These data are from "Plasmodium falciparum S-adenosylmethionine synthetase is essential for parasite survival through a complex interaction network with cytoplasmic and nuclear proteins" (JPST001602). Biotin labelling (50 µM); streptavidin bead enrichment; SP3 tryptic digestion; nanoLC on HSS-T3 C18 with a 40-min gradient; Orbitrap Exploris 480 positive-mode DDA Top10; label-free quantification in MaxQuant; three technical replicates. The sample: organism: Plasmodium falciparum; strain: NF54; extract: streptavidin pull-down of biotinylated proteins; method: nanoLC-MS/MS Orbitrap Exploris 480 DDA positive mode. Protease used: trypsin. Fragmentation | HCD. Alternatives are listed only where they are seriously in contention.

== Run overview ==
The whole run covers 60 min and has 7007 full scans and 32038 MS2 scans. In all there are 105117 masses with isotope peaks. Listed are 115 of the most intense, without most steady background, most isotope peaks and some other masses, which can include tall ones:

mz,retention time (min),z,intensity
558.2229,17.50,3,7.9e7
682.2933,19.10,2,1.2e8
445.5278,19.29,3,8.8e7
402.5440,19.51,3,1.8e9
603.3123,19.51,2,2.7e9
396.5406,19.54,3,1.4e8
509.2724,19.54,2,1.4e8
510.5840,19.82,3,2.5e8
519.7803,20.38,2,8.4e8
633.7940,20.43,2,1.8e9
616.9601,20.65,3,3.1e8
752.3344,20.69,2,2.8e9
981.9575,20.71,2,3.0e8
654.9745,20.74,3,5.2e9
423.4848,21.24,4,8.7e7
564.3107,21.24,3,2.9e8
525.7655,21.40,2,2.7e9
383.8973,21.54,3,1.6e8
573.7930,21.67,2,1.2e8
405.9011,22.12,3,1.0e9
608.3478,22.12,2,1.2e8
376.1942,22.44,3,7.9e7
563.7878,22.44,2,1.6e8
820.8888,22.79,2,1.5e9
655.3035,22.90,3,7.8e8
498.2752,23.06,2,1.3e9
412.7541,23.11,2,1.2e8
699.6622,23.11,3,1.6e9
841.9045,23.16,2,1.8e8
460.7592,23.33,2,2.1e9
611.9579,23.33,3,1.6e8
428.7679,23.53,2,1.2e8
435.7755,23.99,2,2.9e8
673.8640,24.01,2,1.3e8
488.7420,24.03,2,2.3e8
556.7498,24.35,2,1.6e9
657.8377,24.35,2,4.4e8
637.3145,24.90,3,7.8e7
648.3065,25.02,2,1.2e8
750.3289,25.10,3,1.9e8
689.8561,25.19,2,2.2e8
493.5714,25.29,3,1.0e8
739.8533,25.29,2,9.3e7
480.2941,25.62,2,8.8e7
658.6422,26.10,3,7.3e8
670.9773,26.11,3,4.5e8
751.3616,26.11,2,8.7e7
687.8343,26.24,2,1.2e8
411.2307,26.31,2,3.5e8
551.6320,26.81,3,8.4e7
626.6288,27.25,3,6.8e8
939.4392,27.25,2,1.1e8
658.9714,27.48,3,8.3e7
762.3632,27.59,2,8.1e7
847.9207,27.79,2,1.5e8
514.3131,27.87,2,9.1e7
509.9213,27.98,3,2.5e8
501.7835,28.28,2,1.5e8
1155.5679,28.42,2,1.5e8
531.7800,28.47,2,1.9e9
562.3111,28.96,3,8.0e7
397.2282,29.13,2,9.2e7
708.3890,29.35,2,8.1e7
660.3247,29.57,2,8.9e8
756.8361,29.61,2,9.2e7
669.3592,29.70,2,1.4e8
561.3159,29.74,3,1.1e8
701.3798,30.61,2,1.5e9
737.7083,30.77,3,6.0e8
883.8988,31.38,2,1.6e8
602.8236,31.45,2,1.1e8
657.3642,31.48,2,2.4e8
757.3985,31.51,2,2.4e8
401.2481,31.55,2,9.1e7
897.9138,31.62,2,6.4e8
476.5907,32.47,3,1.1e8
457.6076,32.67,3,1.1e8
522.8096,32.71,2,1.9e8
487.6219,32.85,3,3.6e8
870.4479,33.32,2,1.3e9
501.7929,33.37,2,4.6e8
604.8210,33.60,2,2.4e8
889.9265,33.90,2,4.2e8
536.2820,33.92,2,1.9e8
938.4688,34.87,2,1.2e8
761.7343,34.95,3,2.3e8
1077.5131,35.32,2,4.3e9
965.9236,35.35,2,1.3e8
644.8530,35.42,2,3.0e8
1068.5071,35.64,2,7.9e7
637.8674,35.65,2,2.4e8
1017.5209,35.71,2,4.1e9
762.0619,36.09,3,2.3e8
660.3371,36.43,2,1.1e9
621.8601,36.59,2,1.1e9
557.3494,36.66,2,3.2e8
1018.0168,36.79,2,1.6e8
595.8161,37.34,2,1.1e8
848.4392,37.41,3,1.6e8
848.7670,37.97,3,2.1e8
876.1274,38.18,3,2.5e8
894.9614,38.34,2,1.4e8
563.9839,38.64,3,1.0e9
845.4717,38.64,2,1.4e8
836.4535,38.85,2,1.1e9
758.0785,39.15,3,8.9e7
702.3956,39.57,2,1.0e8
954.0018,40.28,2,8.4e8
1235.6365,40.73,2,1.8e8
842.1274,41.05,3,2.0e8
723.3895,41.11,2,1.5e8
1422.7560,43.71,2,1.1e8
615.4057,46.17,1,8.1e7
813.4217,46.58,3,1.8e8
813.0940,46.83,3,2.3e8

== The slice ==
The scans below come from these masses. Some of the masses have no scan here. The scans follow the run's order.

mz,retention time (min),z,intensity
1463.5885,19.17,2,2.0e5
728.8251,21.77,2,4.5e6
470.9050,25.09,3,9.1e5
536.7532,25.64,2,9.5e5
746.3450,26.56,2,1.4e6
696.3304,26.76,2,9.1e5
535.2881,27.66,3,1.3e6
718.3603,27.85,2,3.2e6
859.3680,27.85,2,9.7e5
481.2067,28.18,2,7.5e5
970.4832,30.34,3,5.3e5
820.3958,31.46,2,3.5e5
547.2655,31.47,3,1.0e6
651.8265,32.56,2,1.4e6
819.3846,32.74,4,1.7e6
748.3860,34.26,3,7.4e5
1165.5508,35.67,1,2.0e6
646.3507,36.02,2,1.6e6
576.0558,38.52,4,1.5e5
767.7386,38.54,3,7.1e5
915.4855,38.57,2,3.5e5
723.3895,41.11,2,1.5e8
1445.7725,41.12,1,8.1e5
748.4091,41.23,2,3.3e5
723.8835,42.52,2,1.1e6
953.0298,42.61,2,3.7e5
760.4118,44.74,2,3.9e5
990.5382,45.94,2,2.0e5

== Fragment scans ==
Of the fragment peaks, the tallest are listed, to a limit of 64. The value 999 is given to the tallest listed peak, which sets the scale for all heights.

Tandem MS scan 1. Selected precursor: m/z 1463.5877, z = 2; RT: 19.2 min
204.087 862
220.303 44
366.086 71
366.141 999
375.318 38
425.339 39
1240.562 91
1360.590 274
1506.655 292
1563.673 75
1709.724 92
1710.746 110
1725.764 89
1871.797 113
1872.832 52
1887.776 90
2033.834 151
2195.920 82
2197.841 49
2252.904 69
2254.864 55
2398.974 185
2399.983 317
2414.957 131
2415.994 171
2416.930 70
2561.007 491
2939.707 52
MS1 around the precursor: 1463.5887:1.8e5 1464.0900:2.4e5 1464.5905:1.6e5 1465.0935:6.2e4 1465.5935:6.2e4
What each peak is: none made
Peptide matches: not identified

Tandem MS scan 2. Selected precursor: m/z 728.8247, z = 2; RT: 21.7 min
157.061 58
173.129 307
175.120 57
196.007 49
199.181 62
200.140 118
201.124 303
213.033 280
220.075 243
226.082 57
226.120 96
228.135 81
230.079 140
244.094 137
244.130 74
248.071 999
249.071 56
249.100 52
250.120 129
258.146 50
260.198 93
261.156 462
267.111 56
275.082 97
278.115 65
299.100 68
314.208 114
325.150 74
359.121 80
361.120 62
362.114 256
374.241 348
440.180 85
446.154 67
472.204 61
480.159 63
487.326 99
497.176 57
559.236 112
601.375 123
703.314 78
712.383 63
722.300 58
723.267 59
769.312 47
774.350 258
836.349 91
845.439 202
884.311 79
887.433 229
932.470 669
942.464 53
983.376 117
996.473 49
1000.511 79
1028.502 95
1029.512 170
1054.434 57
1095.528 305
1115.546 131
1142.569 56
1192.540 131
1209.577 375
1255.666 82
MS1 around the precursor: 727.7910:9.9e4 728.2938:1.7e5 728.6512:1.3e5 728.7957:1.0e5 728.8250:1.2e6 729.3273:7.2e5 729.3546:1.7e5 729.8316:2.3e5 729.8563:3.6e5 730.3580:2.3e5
What each peak is: 200.140 (internal NI-CO); 220.075 (a2); 226.082 (internal EN-H2O); 228.135 (internal NI); 244.094 (internal EN); 244.130 (y2-NH3); 248.071 (b2); 250.120 (internal NY-CO); 261.156 (y2); 275.082 (internal C[Carbamidomethyl]N); 278.115 (internal NY); 359.121 (internal DEN); 362.114 (b3); 374.241 (y3); 446.154 (internal SDEN); 472.204 (internal DENI); 487.326 (y4); 845.439 (y7); 932.470 (y8); 1095.528 (y9); 1209.577 (y10)
Peptide matches:
1. SC[Carbamidomethyl]NYSDENILNK, 99%

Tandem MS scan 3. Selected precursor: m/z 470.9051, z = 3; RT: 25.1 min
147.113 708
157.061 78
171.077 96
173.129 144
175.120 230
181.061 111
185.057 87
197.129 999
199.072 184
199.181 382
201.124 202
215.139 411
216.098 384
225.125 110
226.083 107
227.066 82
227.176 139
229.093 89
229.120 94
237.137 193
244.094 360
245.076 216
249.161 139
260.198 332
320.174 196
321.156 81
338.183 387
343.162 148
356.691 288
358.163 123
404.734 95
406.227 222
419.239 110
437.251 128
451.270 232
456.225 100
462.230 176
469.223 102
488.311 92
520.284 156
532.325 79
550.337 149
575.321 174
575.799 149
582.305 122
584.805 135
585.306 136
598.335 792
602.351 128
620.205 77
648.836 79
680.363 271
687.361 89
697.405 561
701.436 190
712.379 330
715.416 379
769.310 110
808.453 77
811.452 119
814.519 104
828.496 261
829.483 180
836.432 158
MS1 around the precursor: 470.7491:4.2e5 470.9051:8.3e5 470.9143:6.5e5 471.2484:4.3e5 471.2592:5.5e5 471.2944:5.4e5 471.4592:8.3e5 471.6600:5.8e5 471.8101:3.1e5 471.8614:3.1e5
What each peak is: 147.113 (y1); 260.198 (y2); 488.311 (y4); 602.351 (y5); 648.836 (y11++); 829.483 (y7)
Peptide matches:
1. NDNTHNLNDLLK, 90%

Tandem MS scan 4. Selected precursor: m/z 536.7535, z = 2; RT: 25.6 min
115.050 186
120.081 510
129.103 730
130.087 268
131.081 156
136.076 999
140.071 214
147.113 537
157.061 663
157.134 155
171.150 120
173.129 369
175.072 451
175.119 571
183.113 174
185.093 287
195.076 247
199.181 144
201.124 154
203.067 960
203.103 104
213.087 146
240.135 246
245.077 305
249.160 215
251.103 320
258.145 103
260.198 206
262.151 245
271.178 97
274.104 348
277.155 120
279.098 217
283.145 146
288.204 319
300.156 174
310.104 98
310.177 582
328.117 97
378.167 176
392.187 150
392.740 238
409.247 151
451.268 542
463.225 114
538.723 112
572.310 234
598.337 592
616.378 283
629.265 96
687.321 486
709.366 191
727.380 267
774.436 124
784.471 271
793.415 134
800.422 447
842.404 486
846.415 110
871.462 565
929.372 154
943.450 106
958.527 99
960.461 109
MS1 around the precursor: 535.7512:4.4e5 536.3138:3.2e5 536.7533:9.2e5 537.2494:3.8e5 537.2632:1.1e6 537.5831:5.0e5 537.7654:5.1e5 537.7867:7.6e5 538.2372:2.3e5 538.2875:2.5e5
What each peak is: 120.081 (immonium F); 136.076 (immonium Y); 175.119 (y1); 203.103 (a2); 213.087 (b2-H2O); 271.178 (y2-NH3); 288.204 (y2); 328.117 (b3-H2O); 451.268 (y3); 463.225 (y7-H2O++); 598.337 (y4); 709.366 (y5-H2O); 727.380 (y5); 842.404 (y6); 943.450 (y7)
Peptide matches:
1. ETDEFYLR, 99%
Probably co-isolated: SDALDYVYK [z=2] - 147.113 (y1); 203.067 (b2); 274.104 (b3); 310.177 (y2); 409.247 (y3); 572.310 (y4); 800.422 (y6); 871.462 (y7)

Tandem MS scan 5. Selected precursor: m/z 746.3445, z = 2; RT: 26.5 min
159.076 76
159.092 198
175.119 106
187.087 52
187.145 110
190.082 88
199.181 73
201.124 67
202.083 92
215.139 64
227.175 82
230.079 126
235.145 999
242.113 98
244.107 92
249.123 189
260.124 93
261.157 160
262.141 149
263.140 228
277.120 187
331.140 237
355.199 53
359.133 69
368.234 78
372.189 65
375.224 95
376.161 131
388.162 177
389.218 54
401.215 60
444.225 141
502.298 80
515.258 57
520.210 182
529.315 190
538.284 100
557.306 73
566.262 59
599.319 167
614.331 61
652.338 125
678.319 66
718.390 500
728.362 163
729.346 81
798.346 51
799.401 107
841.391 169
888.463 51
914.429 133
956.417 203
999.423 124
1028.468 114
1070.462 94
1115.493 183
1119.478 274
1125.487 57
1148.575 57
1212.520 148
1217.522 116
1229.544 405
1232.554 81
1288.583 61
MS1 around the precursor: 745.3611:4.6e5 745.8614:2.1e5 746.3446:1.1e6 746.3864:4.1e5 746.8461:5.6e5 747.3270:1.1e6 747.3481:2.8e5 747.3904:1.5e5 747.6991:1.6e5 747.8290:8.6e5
What each peak is: 235.145 (a2); 262.141 (y2); 263.140 (b2); 375.224 (y3); 538.284 (y4); 652.338 (y5); 799.401 (y6); 914.429 (y7); 1028.468 (y8); 1115.493 (y9); 1212.520 (b10-H2O); 1229.544 (y10)
Peptide matches:
1. YVNSNDFNYLDK, 99%
Probably co-isolated: FEFASNTMNSSMK [z=2] - 277.120 (b2); 566.262 (y5); 798.346 (y7); 999.423 (y9); 1070.462 (y10)

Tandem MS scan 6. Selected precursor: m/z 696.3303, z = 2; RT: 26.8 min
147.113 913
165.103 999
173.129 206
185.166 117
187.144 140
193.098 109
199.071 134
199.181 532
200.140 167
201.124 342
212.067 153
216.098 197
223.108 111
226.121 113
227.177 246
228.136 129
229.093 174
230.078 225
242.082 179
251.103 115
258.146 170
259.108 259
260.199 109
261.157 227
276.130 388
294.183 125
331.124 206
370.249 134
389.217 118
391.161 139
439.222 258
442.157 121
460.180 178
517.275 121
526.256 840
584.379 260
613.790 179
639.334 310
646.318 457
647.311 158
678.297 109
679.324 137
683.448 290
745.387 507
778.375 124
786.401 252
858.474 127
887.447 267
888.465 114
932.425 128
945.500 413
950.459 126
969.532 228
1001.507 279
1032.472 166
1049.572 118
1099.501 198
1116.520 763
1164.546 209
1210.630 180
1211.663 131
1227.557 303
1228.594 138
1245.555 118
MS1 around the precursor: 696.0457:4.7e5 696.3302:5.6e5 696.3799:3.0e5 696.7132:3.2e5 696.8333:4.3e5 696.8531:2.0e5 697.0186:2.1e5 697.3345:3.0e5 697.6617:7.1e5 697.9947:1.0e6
What each peak is: 147.113 (y1); 258.146 (y2-H2O); 259.108 (b2-NH3); 276.130 (b2); 331.124 (internal DNT); 391.161 (b3); 439.222 (y3); 526.256 (y4); 613.790 (y10-H2O++); 639.334 (y5); 786.401 (y6); 887.447 (y7); 1001.507 (y8); 1099.501 (y9-NH3); 1116.520 (b9); 1227.557 (y10-NH3); 1245.555 (b10)
Peptide matches:
1. FQDNTFISYEK, 99%

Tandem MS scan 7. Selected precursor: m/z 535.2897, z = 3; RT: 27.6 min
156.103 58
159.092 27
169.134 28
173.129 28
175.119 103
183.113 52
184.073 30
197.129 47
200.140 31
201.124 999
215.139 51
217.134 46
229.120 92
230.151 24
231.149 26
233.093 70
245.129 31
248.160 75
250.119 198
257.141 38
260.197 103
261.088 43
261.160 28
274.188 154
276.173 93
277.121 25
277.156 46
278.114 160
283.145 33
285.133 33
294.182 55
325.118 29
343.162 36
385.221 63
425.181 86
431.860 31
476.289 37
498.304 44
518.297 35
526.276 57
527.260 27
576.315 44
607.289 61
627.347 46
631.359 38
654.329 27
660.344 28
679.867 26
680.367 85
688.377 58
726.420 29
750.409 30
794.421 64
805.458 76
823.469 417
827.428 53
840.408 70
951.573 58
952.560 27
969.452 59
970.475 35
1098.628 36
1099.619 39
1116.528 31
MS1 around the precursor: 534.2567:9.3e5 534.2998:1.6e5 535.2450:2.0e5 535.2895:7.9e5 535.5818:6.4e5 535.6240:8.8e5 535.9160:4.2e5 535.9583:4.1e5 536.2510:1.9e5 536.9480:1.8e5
What each peak is: 169.134 (internal PV-CO); 197.129 (internal PV); 201.124 (a2); 229.120 (b2); 230.151 (y2-H2O); 248.160 (y2); 250.119 (internal NY-CO); 276.173 (internal FK); 278.114 (internal NY); 343.162 (b3); 385.221 (y3); 425.181 (internal NYF); 476.289 (y8++); 498.304 (y4); 576.315 (internal PVELH); 627.347 (y5); 631.359 (y10++); 679.867 (y11-NH3++); 688.377 (y11++); 726.420 (y6); 805.458 (y7-H2O); 823.469 (y7); 951.573 (y8); 1098.628 (y9)
Peptide matches:
1. DINYFKPVELHTK, 99%

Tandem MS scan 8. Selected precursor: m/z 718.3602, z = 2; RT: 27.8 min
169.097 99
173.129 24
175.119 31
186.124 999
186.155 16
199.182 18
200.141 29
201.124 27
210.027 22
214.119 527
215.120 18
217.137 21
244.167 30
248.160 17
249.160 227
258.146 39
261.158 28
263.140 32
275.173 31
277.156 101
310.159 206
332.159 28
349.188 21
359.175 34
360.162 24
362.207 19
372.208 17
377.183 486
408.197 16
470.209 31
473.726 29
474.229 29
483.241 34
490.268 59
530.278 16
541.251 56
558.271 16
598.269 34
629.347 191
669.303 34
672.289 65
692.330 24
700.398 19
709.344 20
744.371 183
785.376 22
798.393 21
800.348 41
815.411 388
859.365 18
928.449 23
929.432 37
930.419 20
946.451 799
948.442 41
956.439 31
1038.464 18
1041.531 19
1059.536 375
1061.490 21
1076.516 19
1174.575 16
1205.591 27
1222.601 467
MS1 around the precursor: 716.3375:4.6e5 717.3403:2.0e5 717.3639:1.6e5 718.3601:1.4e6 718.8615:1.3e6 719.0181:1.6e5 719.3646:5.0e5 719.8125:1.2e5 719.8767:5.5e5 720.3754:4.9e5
What each peak is: none made
Peptide matches: no reliable match

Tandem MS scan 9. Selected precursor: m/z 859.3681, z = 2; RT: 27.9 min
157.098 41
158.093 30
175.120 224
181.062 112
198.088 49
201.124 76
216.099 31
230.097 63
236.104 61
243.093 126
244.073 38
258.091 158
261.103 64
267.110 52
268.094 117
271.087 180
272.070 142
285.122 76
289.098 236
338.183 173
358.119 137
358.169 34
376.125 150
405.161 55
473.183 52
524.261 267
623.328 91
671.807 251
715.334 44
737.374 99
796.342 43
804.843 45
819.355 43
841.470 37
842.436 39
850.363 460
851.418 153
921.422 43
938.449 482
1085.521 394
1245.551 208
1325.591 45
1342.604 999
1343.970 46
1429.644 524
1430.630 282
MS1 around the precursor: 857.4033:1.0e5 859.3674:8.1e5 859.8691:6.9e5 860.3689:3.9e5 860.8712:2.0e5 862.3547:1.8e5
What each peak is: 158.093 (y1-NH3); 175.120 (y1); 230.097 (internal PC[Carbamidomethyl]-CO); 258.091 (internal PC[Carbamidomethyl]); 261.103 (a2); 271.087 (b2-H2O); 272.070 (b2-NH3); 289.098 (b2); 338.183 (y2); 358.119 (b3-H2O); 376.125 (b3); 405.161 (internal PC[Carbamidomethyl]F); 473.183 (b4); 524.261 (y3); 623.328 (y4); 671.807 (y10++); 737.374 (y5); 850.363 (precursor-H2O++); 851.418 (y6); 921.422 (y7-NH3); 938.449 (y7); 1085.521 (y8); 1245.551 (y9); 1342.604 (y10); 1429.644 (y11)
Peptide matches:
1. QC[Carbamidomethyl]SPC[Carbamidomethyl]FSNNVWYR, 99%

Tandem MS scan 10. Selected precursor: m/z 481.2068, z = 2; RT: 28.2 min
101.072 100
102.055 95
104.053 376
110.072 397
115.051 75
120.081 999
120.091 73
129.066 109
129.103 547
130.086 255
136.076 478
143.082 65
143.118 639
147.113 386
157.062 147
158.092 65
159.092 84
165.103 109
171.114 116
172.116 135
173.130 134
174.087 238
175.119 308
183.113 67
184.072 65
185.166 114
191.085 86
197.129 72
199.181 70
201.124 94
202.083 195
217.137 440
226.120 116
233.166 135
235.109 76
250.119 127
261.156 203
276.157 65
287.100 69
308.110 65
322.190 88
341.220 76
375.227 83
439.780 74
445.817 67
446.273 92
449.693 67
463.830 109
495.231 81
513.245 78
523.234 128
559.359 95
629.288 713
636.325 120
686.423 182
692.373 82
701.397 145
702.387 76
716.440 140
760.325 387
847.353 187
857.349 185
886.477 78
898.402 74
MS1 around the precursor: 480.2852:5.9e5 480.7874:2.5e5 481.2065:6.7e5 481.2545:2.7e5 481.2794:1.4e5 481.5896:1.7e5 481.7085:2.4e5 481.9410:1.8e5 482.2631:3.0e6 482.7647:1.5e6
What each peak is: 104.053 (immonium M); 120.081 (immonium F); 158.092 (y1-NH3); 174.087 (a2); 175.119 (y1); 184.072 (b2-H2O); 202.083 (b2); 322.190 (y2); 629.288 (y4); 760.325 (y5); 847.353 (y6)
Peptide matches:
1. NSMFC[Carbamidomethyl]FR, 98%

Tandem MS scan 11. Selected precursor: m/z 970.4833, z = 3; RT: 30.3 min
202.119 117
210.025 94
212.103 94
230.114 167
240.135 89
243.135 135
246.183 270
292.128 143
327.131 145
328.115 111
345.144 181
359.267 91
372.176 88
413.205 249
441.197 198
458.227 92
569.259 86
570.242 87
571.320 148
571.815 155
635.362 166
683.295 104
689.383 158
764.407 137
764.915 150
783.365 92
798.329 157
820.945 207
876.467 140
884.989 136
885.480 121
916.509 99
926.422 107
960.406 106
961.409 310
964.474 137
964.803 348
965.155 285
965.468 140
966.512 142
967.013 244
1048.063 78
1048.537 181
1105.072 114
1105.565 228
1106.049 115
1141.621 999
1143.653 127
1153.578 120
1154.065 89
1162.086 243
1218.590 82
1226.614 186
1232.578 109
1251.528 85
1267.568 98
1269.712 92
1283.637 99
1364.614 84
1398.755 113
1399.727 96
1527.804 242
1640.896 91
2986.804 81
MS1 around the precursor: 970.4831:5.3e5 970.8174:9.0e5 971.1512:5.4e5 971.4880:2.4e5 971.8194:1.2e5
What each peak is: 202.119 (a2); 212.103 (b2-H2O); 230.114 (b2); 243.135 (internal LE); 246.183 (y2); 292.128 (internal YQ); 327.131 (b3-H2O); 328.115 (b3-NH3); 345.144 (b3); 359.267 (y3); 372.176 (internal IEE); 441.197 (b4-NH3); 458.227 (b4); 569.259 (b5-H2O); 570.242 (b5-NH3); 571.320 (y10++); 635.362 (y11++); 683.295 (b6-H2O); 689.383 (y6); 764.407 (y13++); 764.915 (y13++ isotope); 798.329 (b7-NH3); 820.945 (y14++); 876.467 (y15-NH3++); 884.989 (y15++); 916.509 (y8); 960.406 (b8-H2O); 961.409 (b8-NH3); 964.474 (precursor-H2O+++); 964.803 (precursor-NH3+++); 966.512 (y16++); 967.013 (y16++ isotope); 1105.072 (y18++); 1105.565 (y18++ isotope); 1141.621 (y10); 1153.578 (y19-NH3++); 1162.086 (y19++); 1218.590 (b20++); 1226.614 (y20++); 1251.528 (b10-H2O); 1267.568 (b21-NH3++); 1269.712 (y11); 1364.614 (b11-H2O); 1398.755 (y12); 1527.804 (y13); 1640.896 (y14)
Peptide matches:
1. QTDLENNYYQIEEKPQNLTNDIVK, 99%

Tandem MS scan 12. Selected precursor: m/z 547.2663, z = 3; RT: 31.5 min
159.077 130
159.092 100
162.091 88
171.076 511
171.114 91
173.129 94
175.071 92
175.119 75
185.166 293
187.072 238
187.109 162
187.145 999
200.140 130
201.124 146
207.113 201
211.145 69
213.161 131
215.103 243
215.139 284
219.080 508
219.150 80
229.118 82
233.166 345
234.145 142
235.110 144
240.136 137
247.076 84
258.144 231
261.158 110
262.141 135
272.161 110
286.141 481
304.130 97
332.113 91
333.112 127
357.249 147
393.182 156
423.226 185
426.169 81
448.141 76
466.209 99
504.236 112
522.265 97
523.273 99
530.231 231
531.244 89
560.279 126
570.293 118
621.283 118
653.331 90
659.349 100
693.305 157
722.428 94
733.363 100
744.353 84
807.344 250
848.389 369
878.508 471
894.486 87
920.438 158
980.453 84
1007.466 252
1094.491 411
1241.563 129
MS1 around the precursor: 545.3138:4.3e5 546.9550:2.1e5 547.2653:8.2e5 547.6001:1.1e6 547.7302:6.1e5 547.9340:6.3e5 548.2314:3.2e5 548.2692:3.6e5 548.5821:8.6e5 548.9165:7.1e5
What each peak is: 159.077 (a2); 187.072 (b2); 258.144 (a3); 262.141 (y2); 286.141 (b3); 393.182 (y3); 504.236 (y8++); 621.283 (y10++); 693.305 (y5); 807.344 (y6); 920.438 (y7); 1007.466 (y8); 1094.491 (y9); 1241.563 (y10)
Peptide matches:
1. ADVLFSSLNYHMDK, 99%

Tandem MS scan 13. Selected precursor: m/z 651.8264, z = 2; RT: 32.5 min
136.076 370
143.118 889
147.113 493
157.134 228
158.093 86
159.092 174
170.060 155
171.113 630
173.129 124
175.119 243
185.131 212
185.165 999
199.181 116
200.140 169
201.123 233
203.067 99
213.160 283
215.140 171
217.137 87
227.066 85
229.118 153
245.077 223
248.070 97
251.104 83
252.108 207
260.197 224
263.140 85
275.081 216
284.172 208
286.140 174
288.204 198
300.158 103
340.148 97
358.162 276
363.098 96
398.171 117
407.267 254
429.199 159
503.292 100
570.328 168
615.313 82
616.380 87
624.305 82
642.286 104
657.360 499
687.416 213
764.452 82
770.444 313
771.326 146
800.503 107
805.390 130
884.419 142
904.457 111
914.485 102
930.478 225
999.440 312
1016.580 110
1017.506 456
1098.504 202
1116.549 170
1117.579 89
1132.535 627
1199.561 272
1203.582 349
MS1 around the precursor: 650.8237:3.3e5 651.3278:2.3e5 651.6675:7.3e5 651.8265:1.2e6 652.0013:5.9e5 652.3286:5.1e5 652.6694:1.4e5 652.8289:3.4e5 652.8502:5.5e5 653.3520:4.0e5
What each peak is: 136.076 (immonium Y); 143.118 (a2); 147.113 (y1); 171.113 (b2); 173.129 (internal IS-CO); 201.123 (internal IS); 203.067 (internal DS); 248.070 (internal SC[Carbamidomethyl]); 251.104 (internal SY); 260.197 (y2); 286.140 (b3); 363.098 (internal DSC[Carbamidomethyl]); 398.171 (internal SYF); 407.267 (y3); 570.328 (y4); 657.360 (y5); 770.444 (y6); 930.478 (y7); 1017.506 (y8); 1132.535 (y9); 1203.582 (y10)
Peptide matches:
1. VADSC[Carbamidomethyl]ISYFLK, 99%
Probably co-isolated: VIEDIALTVDIEENDHK [z=3] - 213.160 (b2); 284.172 (y2); 642.286 (y5); 771.326 (y6); 999.440 (y8); 1098.504 (y9); 1199.561 (y10)

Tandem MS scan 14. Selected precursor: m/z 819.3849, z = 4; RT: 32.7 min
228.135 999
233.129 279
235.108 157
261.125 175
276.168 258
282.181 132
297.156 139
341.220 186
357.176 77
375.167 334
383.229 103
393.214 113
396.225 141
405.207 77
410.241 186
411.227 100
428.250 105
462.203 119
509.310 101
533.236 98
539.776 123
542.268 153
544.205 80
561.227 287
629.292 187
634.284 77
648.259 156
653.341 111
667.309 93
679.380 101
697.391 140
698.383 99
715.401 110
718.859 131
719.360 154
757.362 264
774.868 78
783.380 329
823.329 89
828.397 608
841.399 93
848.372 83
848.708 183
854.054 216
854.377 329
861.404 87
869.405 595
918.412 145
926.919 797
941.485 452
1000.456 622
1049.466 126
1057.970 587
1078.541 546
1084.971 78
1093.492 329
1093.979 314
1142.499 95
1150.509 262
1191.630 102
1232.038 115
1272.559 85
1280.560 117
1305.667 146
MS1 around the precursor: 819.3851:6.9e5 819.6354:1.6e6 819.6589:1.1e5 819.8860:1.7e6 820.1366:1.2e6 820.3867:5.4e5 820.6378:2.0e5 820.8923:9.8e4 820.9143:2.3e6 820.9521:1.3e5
What each peak is: 228.135 (b2); 233.129 (internal PY-CO); 261.125 (internal PY); 276.168 (y2); 341.220 (b3); 375.167 (internal PYN); 405.207 (y3); 410.241 (b4-H2O); 411.227 (b4-NH3); 428.250 (b4); 462.203 (internal SPYN); 509.310 (b5-H2O); 539.776 (y9++); 542.268 (y4); 653.341 (y11++); 667.309 (y17+++); 697.391 (b7-H2O); 698.383 (b7-NH3); 715.401 (b7); 718.859 (y12++); 719.360 (y12++ isotope); 757.362 (y6); 774.868 (y13-NH3++); 783.380 (y13++); 828.397 (y7); 854.054 (y22+++); 869.405 (y15++); 918.412 (y16-NH3++); 926.919 (y16++); 941.485 (y8); 1000.456 (y17++); 1049.466 (y18-NH3++); 1057.970 (y18++); 1078.541 (y9); 1084.971 (y19-NH3++); 1093.492 (y19++); 1150.509 (y20++); 1191.630 (y10); 1232.038 (y21++); 1280.560 (y22++); 1305.667 (y11)
Peptide matches:
1. LNLSVTSPYNADFDGDEMNLHLAQSHETR, 99%

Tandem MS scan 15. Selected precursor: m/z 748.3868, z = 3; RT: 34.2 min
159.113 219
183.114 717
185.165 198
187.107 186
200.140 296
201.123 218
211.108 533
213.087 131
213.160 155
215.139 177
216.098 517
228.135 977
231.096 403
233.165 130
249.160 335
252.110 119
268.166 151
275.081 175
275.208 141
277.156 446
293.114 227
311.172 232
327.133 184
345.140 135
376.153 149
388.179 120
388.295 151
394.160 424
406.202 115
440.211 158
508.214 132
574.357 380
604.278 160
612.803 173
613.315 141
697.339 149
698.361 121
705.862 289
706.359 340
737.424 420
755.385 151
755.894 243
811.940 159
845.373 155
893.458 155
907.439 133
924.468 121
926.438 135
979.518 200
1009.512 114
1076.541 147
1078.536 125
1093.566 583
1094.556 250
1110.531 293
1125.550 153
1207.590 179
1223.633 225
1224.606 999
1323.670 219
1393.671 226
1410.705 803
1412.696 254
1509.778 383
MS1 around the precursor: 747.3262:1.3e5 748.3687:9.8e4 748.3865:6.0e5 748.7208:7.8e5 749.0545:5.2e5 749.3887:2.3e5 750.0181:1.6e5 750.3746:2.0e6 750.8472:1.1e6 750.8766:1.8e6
What each peak is: 159.113 (internal VS-CO); 185.165 (internal LV-CO); 187.107 (internal VS); 200.140 (a2); 211.108 (b2-NH3); 213.087 (internal TE-H2O); 213.160 (internal LV); 216.098 (internal NT); 228.135 (b2); 231.096 (internal TE); 249.160 (internal YL-CO); 275.208 (y2); 277.156 (internal YL); 293.114 (internal EY); 311.172 (b3-H2O); 327.133 (internal NTE-H2O); 345.140 (internal NTE); 376.153 (internal TEY-H2O); 388.295 (y3); 394.160 (internal TEY); 440.211 (b4-H2O); 574.357 (y5); 612.803 (y10++); 697.339 (y12-NH3++); 705.862 (y12++); 706.359 (y12++ isotope); 737.424 (y6); 755.385 (y13++); 811.940 (y14++); 893.458 (y15++); 979.518 (y8); 1076.541 (y9-NH3); 1093.566 (y9); 1207.590 (y10-NH3); 1224.606 (y10); 1323.670 (y11); 1393.671 (y12-NH3); 1410.705 (y12); 1509.778 (y13)
Peptide matches:
1. LNTEYLVSVMNNQYGELKK, 99%

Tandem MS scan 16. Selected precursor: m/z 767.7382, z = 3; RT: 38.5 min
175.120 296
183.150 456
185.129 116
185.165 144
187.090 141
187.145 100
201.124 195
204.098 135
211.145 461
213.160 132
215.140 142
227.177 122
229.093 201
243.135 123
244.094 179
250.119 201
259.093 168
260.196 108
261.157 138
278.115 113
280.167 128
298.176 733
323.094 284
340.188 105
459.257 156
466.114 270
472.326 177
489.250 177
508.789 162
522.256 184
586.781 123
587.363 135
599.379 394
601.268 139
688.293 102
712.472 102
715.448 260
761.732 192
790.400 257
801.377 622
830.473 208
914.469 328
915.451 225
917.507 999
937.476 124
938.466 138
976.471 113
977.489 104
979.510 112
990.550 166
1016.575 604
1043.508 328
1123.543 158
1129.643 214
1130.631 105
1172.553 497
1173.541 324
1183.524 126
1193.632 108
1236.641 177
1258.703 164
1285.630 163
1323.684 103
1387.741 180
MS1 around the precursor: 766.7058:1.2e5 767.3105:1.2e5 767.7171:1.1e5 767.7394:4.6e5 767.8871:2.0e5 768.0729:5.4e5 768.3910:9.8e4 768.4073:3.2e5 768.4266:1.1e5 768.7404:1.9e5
What each peak is: 175.120 (y1); 185.129 (internal AI); 185.165 (internal LV-CO); 201.124 (internal SL); 213.160 (internal LV); 215.140 (internal IE-CO); 227.177 (internal LI); 243.135 (internal IE); 259.093 (internal EE); 459.257 (y8++); 472.326 (y4); 508.789 (y9++); 522.256 (b9++); 586.781 (b10++); 601.268 (b5); 688.293 (b6); 715.448 (y6); 761.732 (precursor-H2O+++); 801.377 (b7); 830.473 (y7); 914.469 (b8); 915.451 (b16++); 917.507 (y8); 1016.575 (y9); 1043.508 (b9); 1172.553 (b10); 1258.703 (y11); 1285.630 (b11); 1387.741 (y12)
Peptide matches:
1. EREADSLIEELVSDKDAIIR, 99%

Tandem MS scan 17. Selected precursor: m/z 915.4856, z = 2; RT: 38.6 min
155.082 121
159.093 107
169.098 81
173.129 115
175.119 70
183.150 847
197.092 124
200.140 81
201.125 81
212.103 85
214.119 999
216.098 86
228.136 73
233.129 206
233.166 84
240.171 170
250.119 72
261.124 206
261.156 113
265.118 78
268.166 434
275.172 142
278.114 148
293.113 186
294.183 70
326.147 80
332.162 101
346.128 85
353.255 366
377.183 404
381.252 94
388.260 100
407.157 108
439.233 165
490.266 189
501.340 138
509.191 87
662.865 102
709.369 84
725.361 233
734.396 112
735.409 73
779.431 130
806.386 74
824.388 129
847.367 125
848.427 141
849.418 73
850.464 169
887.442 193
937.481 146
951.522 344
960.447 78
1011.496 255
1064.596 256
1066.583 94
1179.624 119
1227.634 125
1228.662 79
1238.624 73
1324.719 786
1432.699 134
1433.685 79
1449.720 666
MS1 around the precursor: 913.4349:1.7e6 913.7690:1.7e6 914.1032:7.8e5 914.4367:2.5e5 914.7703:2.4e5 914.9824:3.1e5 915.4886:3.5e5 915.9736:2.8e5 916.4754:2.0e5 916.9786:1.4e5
What each peak is: 240.171 (a3); 261.156 (y2); 268.166 (b3); 326.147 (internal PNN); 353.255 (a4); 381.252 (b4); 439.233 (internal IPNN); 490.266 (y4); 725.361 (y12++); 734.396 (y6); 848.427 (y7); 1011.496 (y8); 1227.634 (b11); 1238.624 (y10); 1432.699 (y12-NH3); 1449.720 (y12)
Peptide matches:
1. IGPIPNNIYNMITQNK, 99%
Probably co-isolated: VNYEPYLTAYDLIGAK [z=2] - 214.119 (b2); 275.172 (y3); 377.183 (b3); 388.260 (y4); 501.340 (y5); 779.431 (y7); 951.522 (y9); 1064.596 (y10); 1324.719 (y12)

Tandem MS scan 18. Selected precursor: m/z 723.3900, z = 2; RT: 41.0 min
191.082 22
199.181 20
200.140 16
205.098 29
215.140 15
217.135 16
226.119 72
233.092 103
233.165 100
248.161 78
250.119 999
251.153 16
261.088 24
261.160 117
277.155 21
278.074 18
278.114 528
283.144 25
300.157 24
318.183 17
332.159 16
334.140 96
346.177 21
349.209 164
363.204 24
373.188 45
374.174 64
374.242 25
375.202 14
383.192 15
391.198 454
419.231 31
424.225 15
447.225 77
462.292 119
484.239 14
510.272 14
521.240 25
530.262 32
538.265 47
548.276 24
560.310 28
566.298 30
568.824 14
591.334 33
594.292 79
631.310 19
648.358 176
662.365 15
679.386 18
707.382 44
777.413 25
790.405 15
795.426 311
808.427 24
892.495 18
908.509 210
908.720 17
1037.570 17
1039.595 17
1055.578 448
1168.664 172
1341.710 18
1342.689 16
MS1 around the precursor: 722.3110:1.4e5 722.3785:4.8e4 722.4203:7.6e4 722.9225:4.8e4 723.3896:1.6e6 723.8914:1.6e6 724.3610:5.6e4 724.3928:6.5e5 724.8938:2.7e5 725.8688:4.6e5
What each peak is: 205.098 (internal FG); 215.140 (internal IT); 233.165 (internal IF-CO); 248.161 (y2); 250.119 (a2); 261.088 (b2-NH3); 261.160 (internal IF); 277.155 (internal YI); 278.114 (b2); 300.157 (internal GEI); 318.183 (internal IFG); 334.140 (internal FGE); 349.209 (y3); 363.204 (a3); 373.188 (b3-H2O); 374.174 (b3-NH3); 374.242 (internal IFI); 391.198 (b3); 424.225 (internal YIF); 447.225 (internal IFGE); 462.292 (y4); 510.272 (a4); 521.240 (b4-NH3); 538.265 (b4); 591.334 (y5); 648.358 (y6); 777.413 (y7-H2O); 795.426 (y7); 908.509 (y8); 1037.570 (y9-H2O); 1055.578 (y9); 1168.664 (y10)
Peptide matches:
1. NYIFIFGEITTK, 99%

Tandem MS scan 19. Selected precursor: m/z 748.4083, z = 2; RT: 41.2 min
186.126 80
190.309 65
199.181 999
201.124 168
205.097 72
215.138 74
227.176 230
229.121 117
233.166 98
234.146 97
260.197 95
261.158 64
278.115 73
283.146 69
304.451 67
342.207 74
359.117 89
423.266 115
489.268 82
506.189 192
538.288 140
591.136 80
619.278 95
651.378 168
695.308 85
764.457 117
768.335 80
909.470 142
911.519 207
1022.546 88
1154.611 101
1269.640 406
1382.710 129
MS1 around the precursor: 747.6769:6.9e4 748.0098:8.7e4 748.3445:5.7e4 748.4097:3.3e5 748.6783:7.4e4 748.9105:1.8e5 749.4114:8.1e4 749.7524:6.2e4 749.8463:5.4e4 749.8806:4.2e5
What each peak is: 199.181 (a2); 201.124 (internal ID-CO); 227.176 (b2); 229.121 (internal ID); 233.166 (internal FI-CO); 260.197 (y2); 261.158 (internal FI); 342.207 (b3); 423.266 (y3); 489.268 (internal FILD); 506.189 (internal DDQF); 538.288 (y4); 651.378 (y5); 764.457 (y6); 911.519 (y7); 1154.611 (y9); 1269.640 (y10); 1382.710 (y11)
Peptide matches:
1. IIDDQFILDYIK, 99%

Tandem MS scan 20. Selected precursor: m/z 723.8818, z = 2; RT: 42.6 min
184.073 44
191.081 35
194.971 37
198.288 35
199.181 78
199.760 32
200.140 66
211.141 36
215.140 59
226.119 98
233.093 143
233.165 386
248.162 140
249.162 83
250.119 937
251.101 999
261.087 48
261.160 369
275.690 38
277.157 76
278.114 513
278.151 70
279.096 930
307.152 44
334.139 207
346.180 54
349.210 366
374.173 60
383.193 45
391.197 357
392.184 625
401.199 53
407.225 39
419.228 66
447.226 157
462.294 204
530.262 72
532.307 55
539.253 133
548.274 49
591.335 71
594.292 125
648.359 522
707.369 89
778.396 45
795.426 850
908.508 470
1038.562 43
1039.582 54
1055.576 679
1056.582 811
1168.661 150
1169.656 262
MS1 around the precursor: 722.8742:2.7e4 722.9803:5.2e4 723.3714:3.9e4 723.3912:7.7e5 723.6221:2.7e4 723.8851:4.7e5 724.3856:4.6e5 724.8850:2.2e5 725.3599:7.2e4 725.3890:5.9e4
Relative to scan 18, this peptide measures about 0.98 Da heavier. Shared peaks include that scan's y3, y4, y5, y6, y7, y8, y9 and y10. Moved by the same mass: scan 18's b2 to 279.096, b3 to 392.184, b4 to 539.253.
What each peak is: 215.140 (internal IT); 233.165 (internal IF-CO); 248.162 (y2); 249.162 (internal YI-CO); 251.101 (a2); 261.087 (b2-H2O); 261.160 (internal IF); 277.157 (internal YI); 279.096 (b2); 334.139 (internal FGE); 349.210 (y3); 374.173 (b3-H2O); 392.184 (b3); 447.226 (internal IFGE); 462.294 (y4); 539.253 (b4); 591.335 (y5); 648.359 (y6); 778.396 (y7-NH3); 795.426 (y7); 908.508 (y8); 1038.562 (y9-NH3); 1055.576 (y9); 1056.582 (y9 isotope); 1168.661 (y10)
Peptide matches:
1. N[Deamidated]YIFIFGEITTK, 90%

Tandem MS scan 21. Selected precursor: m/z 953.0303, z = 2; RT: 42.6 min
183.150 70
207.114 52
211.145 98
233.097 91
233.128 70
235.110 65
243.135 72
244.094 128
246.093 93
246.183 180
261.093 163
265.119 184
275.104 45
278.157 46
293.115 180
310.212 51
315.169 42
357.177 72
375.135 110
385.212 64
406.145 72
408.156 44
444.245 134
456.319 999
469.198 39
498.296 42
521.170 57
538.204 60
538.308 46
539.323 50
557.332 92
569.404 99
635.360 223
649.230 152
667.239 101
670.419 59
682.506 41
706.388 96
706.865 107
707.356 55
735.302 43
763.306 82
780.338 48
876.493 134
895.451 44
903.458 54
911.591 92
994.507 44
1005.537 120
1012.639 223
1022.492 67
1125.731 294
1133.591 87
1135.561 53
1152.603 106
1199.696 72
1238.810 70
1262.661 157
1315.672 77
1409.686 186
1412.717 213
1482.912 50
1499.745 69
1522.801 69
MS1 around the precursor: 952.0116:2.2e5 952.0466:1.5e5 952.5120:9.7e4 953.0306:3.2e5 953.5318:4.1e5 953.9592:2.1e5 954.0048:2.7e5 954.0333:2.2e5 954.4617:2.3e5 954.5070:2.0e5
What each peak is: 183.150 (internal IP-CO); 211.145 (internal IP); 243.135 (internal EI); 244.094 (internal NE); 246.093 (internal MN); 246.183 (y2); 265.119 (a2); 275.104 (b2-H2O); 293.115 (b2); 310.212 (internal PIV); 357.177 (internal NEI); 375.135 (internal MNE); 406.145 (b3-H2O); 444.245 (internal ITTQ); 456.319 (y4); 521.170 (b4-NH3); 538.204 (b4); 569.404 (y5); 649.230 (b5-H2O); 667.239 (b5); 763.306 (b6-NH3); 780.338 (b6); 911.591 (y8); 1012.639 (y9); 1125.731 (y10); 1238.810 (y11)
Peptide matches:
1. EYMNEIITTQLIPIVK, 99%
Probably co-isolated: EMFSPYGTVEEVFIMK [z=2] - 261.093 (b2); 278.157 (y2); 538.308 (y4); 1152.603 (y10); 1315.672 (y11); 1412.717 (y12); 1499.745 (y13)

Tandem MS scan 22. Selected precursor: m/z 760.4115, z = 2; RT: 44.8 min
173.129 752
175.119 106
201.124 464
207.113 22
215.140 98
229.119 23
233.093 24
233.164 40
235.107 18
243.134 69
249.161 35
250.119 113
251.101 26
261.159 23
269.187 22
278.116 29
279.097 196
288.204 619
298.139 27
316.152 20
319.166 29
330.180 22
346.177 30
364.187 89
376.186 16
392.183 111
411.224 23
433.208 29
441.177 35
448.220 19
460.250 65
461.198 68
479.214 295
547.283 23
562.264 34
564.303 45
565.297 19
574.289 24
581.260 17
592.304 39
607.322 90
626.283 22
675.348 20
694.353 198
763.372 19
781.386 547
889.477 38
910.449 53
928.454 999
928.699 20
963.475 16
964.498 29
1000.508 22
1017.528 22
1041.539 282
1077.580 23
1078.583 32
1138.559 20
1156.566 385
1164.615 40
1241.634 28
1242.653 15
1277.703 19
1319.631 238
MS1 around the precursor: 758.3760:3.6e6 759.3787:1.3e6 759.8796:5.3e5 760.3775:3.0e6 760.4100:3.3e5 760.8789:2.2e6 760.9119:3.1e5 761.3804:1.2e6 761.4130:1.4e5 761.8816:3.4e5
What each peak is: 215.140 (a2); 243.134 (b2); 448.220 (y3); 562.264 (y4); 574.289 (y9-NH3++); 675.348 (y5); 889.477 (y7); 1000.508 (y8-NH3); 1017.528 (y8); 1164.615 (y9); 1277.703 (y10)
Peptide matches:
1. EIIFQTLLNWDK, 85%
2. anything else, 15%
Probably co-isolated: SLYDIFSSFGDIR [z=2] - 175.119 (y1); 201.124 (b2); 288.204 (y2); 364.187 (b3); 460.250 (y4); 479.214 (b4); 607.322 (y5); 694.353 (y6); 781.386 (y7); 928.454 (y8); 1041.539 (y9); 1156.566 (y10); 1319.631 (y11)

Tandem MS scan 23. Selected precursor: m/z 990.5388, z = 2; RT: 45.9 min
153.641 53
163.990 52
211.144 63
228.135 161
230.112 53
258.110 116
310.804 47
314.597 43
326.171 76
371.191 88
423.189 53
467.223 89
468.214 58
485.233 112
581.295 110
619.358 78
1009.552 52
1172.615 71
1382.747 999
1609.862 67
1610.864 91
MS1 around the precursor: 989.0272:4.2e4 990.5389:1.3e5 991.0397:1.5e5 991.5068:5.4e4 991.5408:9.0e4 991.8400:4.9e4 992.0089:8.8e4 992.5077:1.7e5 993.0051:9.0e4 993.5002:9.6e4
What each peak is: 211.144 (internal IP); 228.135 (internal IN); 230.112 (a2); 258.110 (b2); 371.191 (b3); 467.223 (b4-H2O); 468.214 (b4-NH3); 485.233 (b4); 581.295 (b5-NH3); 619.358 (y5); 1009.552 (y8); 1172.615 (y9); 1382.747 (y11); 1609.862 (y13); 1610.864 (y13 isotope)
Peptide matches:
1. QEINIPLYYNLPSLFR, 90%

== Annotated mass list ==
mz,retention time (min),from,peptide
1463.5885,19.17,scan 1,no label
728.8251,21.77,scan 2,SC[Carbamidomethyl]NYSDENILNK
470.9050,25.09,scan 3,NDNTHNLNDLLK
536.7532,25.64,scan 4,ETDEFYLR
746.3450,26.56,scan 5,YVNSNDFNYLDK
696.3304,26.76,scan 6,FQDNTFISYEK
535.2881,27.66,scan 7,DINYFKPVELHTK
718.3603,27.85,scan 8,no label
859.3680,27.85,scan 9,QC[Carbamidomethyl]SPC[Carbamidomethyl]FSNNVWYR
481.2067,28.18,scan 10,NSMFC[Carbamidomethyl]FR
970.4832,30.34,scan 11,QTDLENNYYQIEEKPQNLTNDIVK
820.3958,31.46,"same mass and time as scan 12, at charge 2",ADVLFSSLNYHMDK
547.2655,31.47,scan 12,ADVLFSSLNYHMDK
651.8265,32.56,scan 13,VADSC[Carbamidomethyl]ISYFLK
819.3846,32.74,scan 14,LNLSVTSPYNADFDGDEMNLHLAQSHETR
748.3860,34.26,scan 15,LNTEYLVSVMNNQYGELKK
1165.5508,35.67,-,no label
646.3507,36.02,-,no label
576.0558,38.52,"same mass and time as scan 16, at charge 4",EREADSLIEELVSDKDAIIR
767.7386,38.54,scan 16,EREADSLIEELVSDKDAIIR
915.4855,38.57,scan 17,IGPIPNNIYNMITQNK
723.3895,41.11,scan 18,NYIFIFGEITTK
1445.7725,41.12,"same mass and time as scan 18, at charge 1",NYIFIFGEITTK
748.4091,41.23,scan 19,IIDDQFILDYIK
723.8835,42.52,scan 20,N[Deamidated]YIFIFGEITTK
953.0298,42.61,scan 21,EYMNEIITTQLIPIVK
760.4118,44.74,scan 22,EIIFQTLLNWDK
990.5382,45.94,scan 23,QEINIPLYYNLPSLFR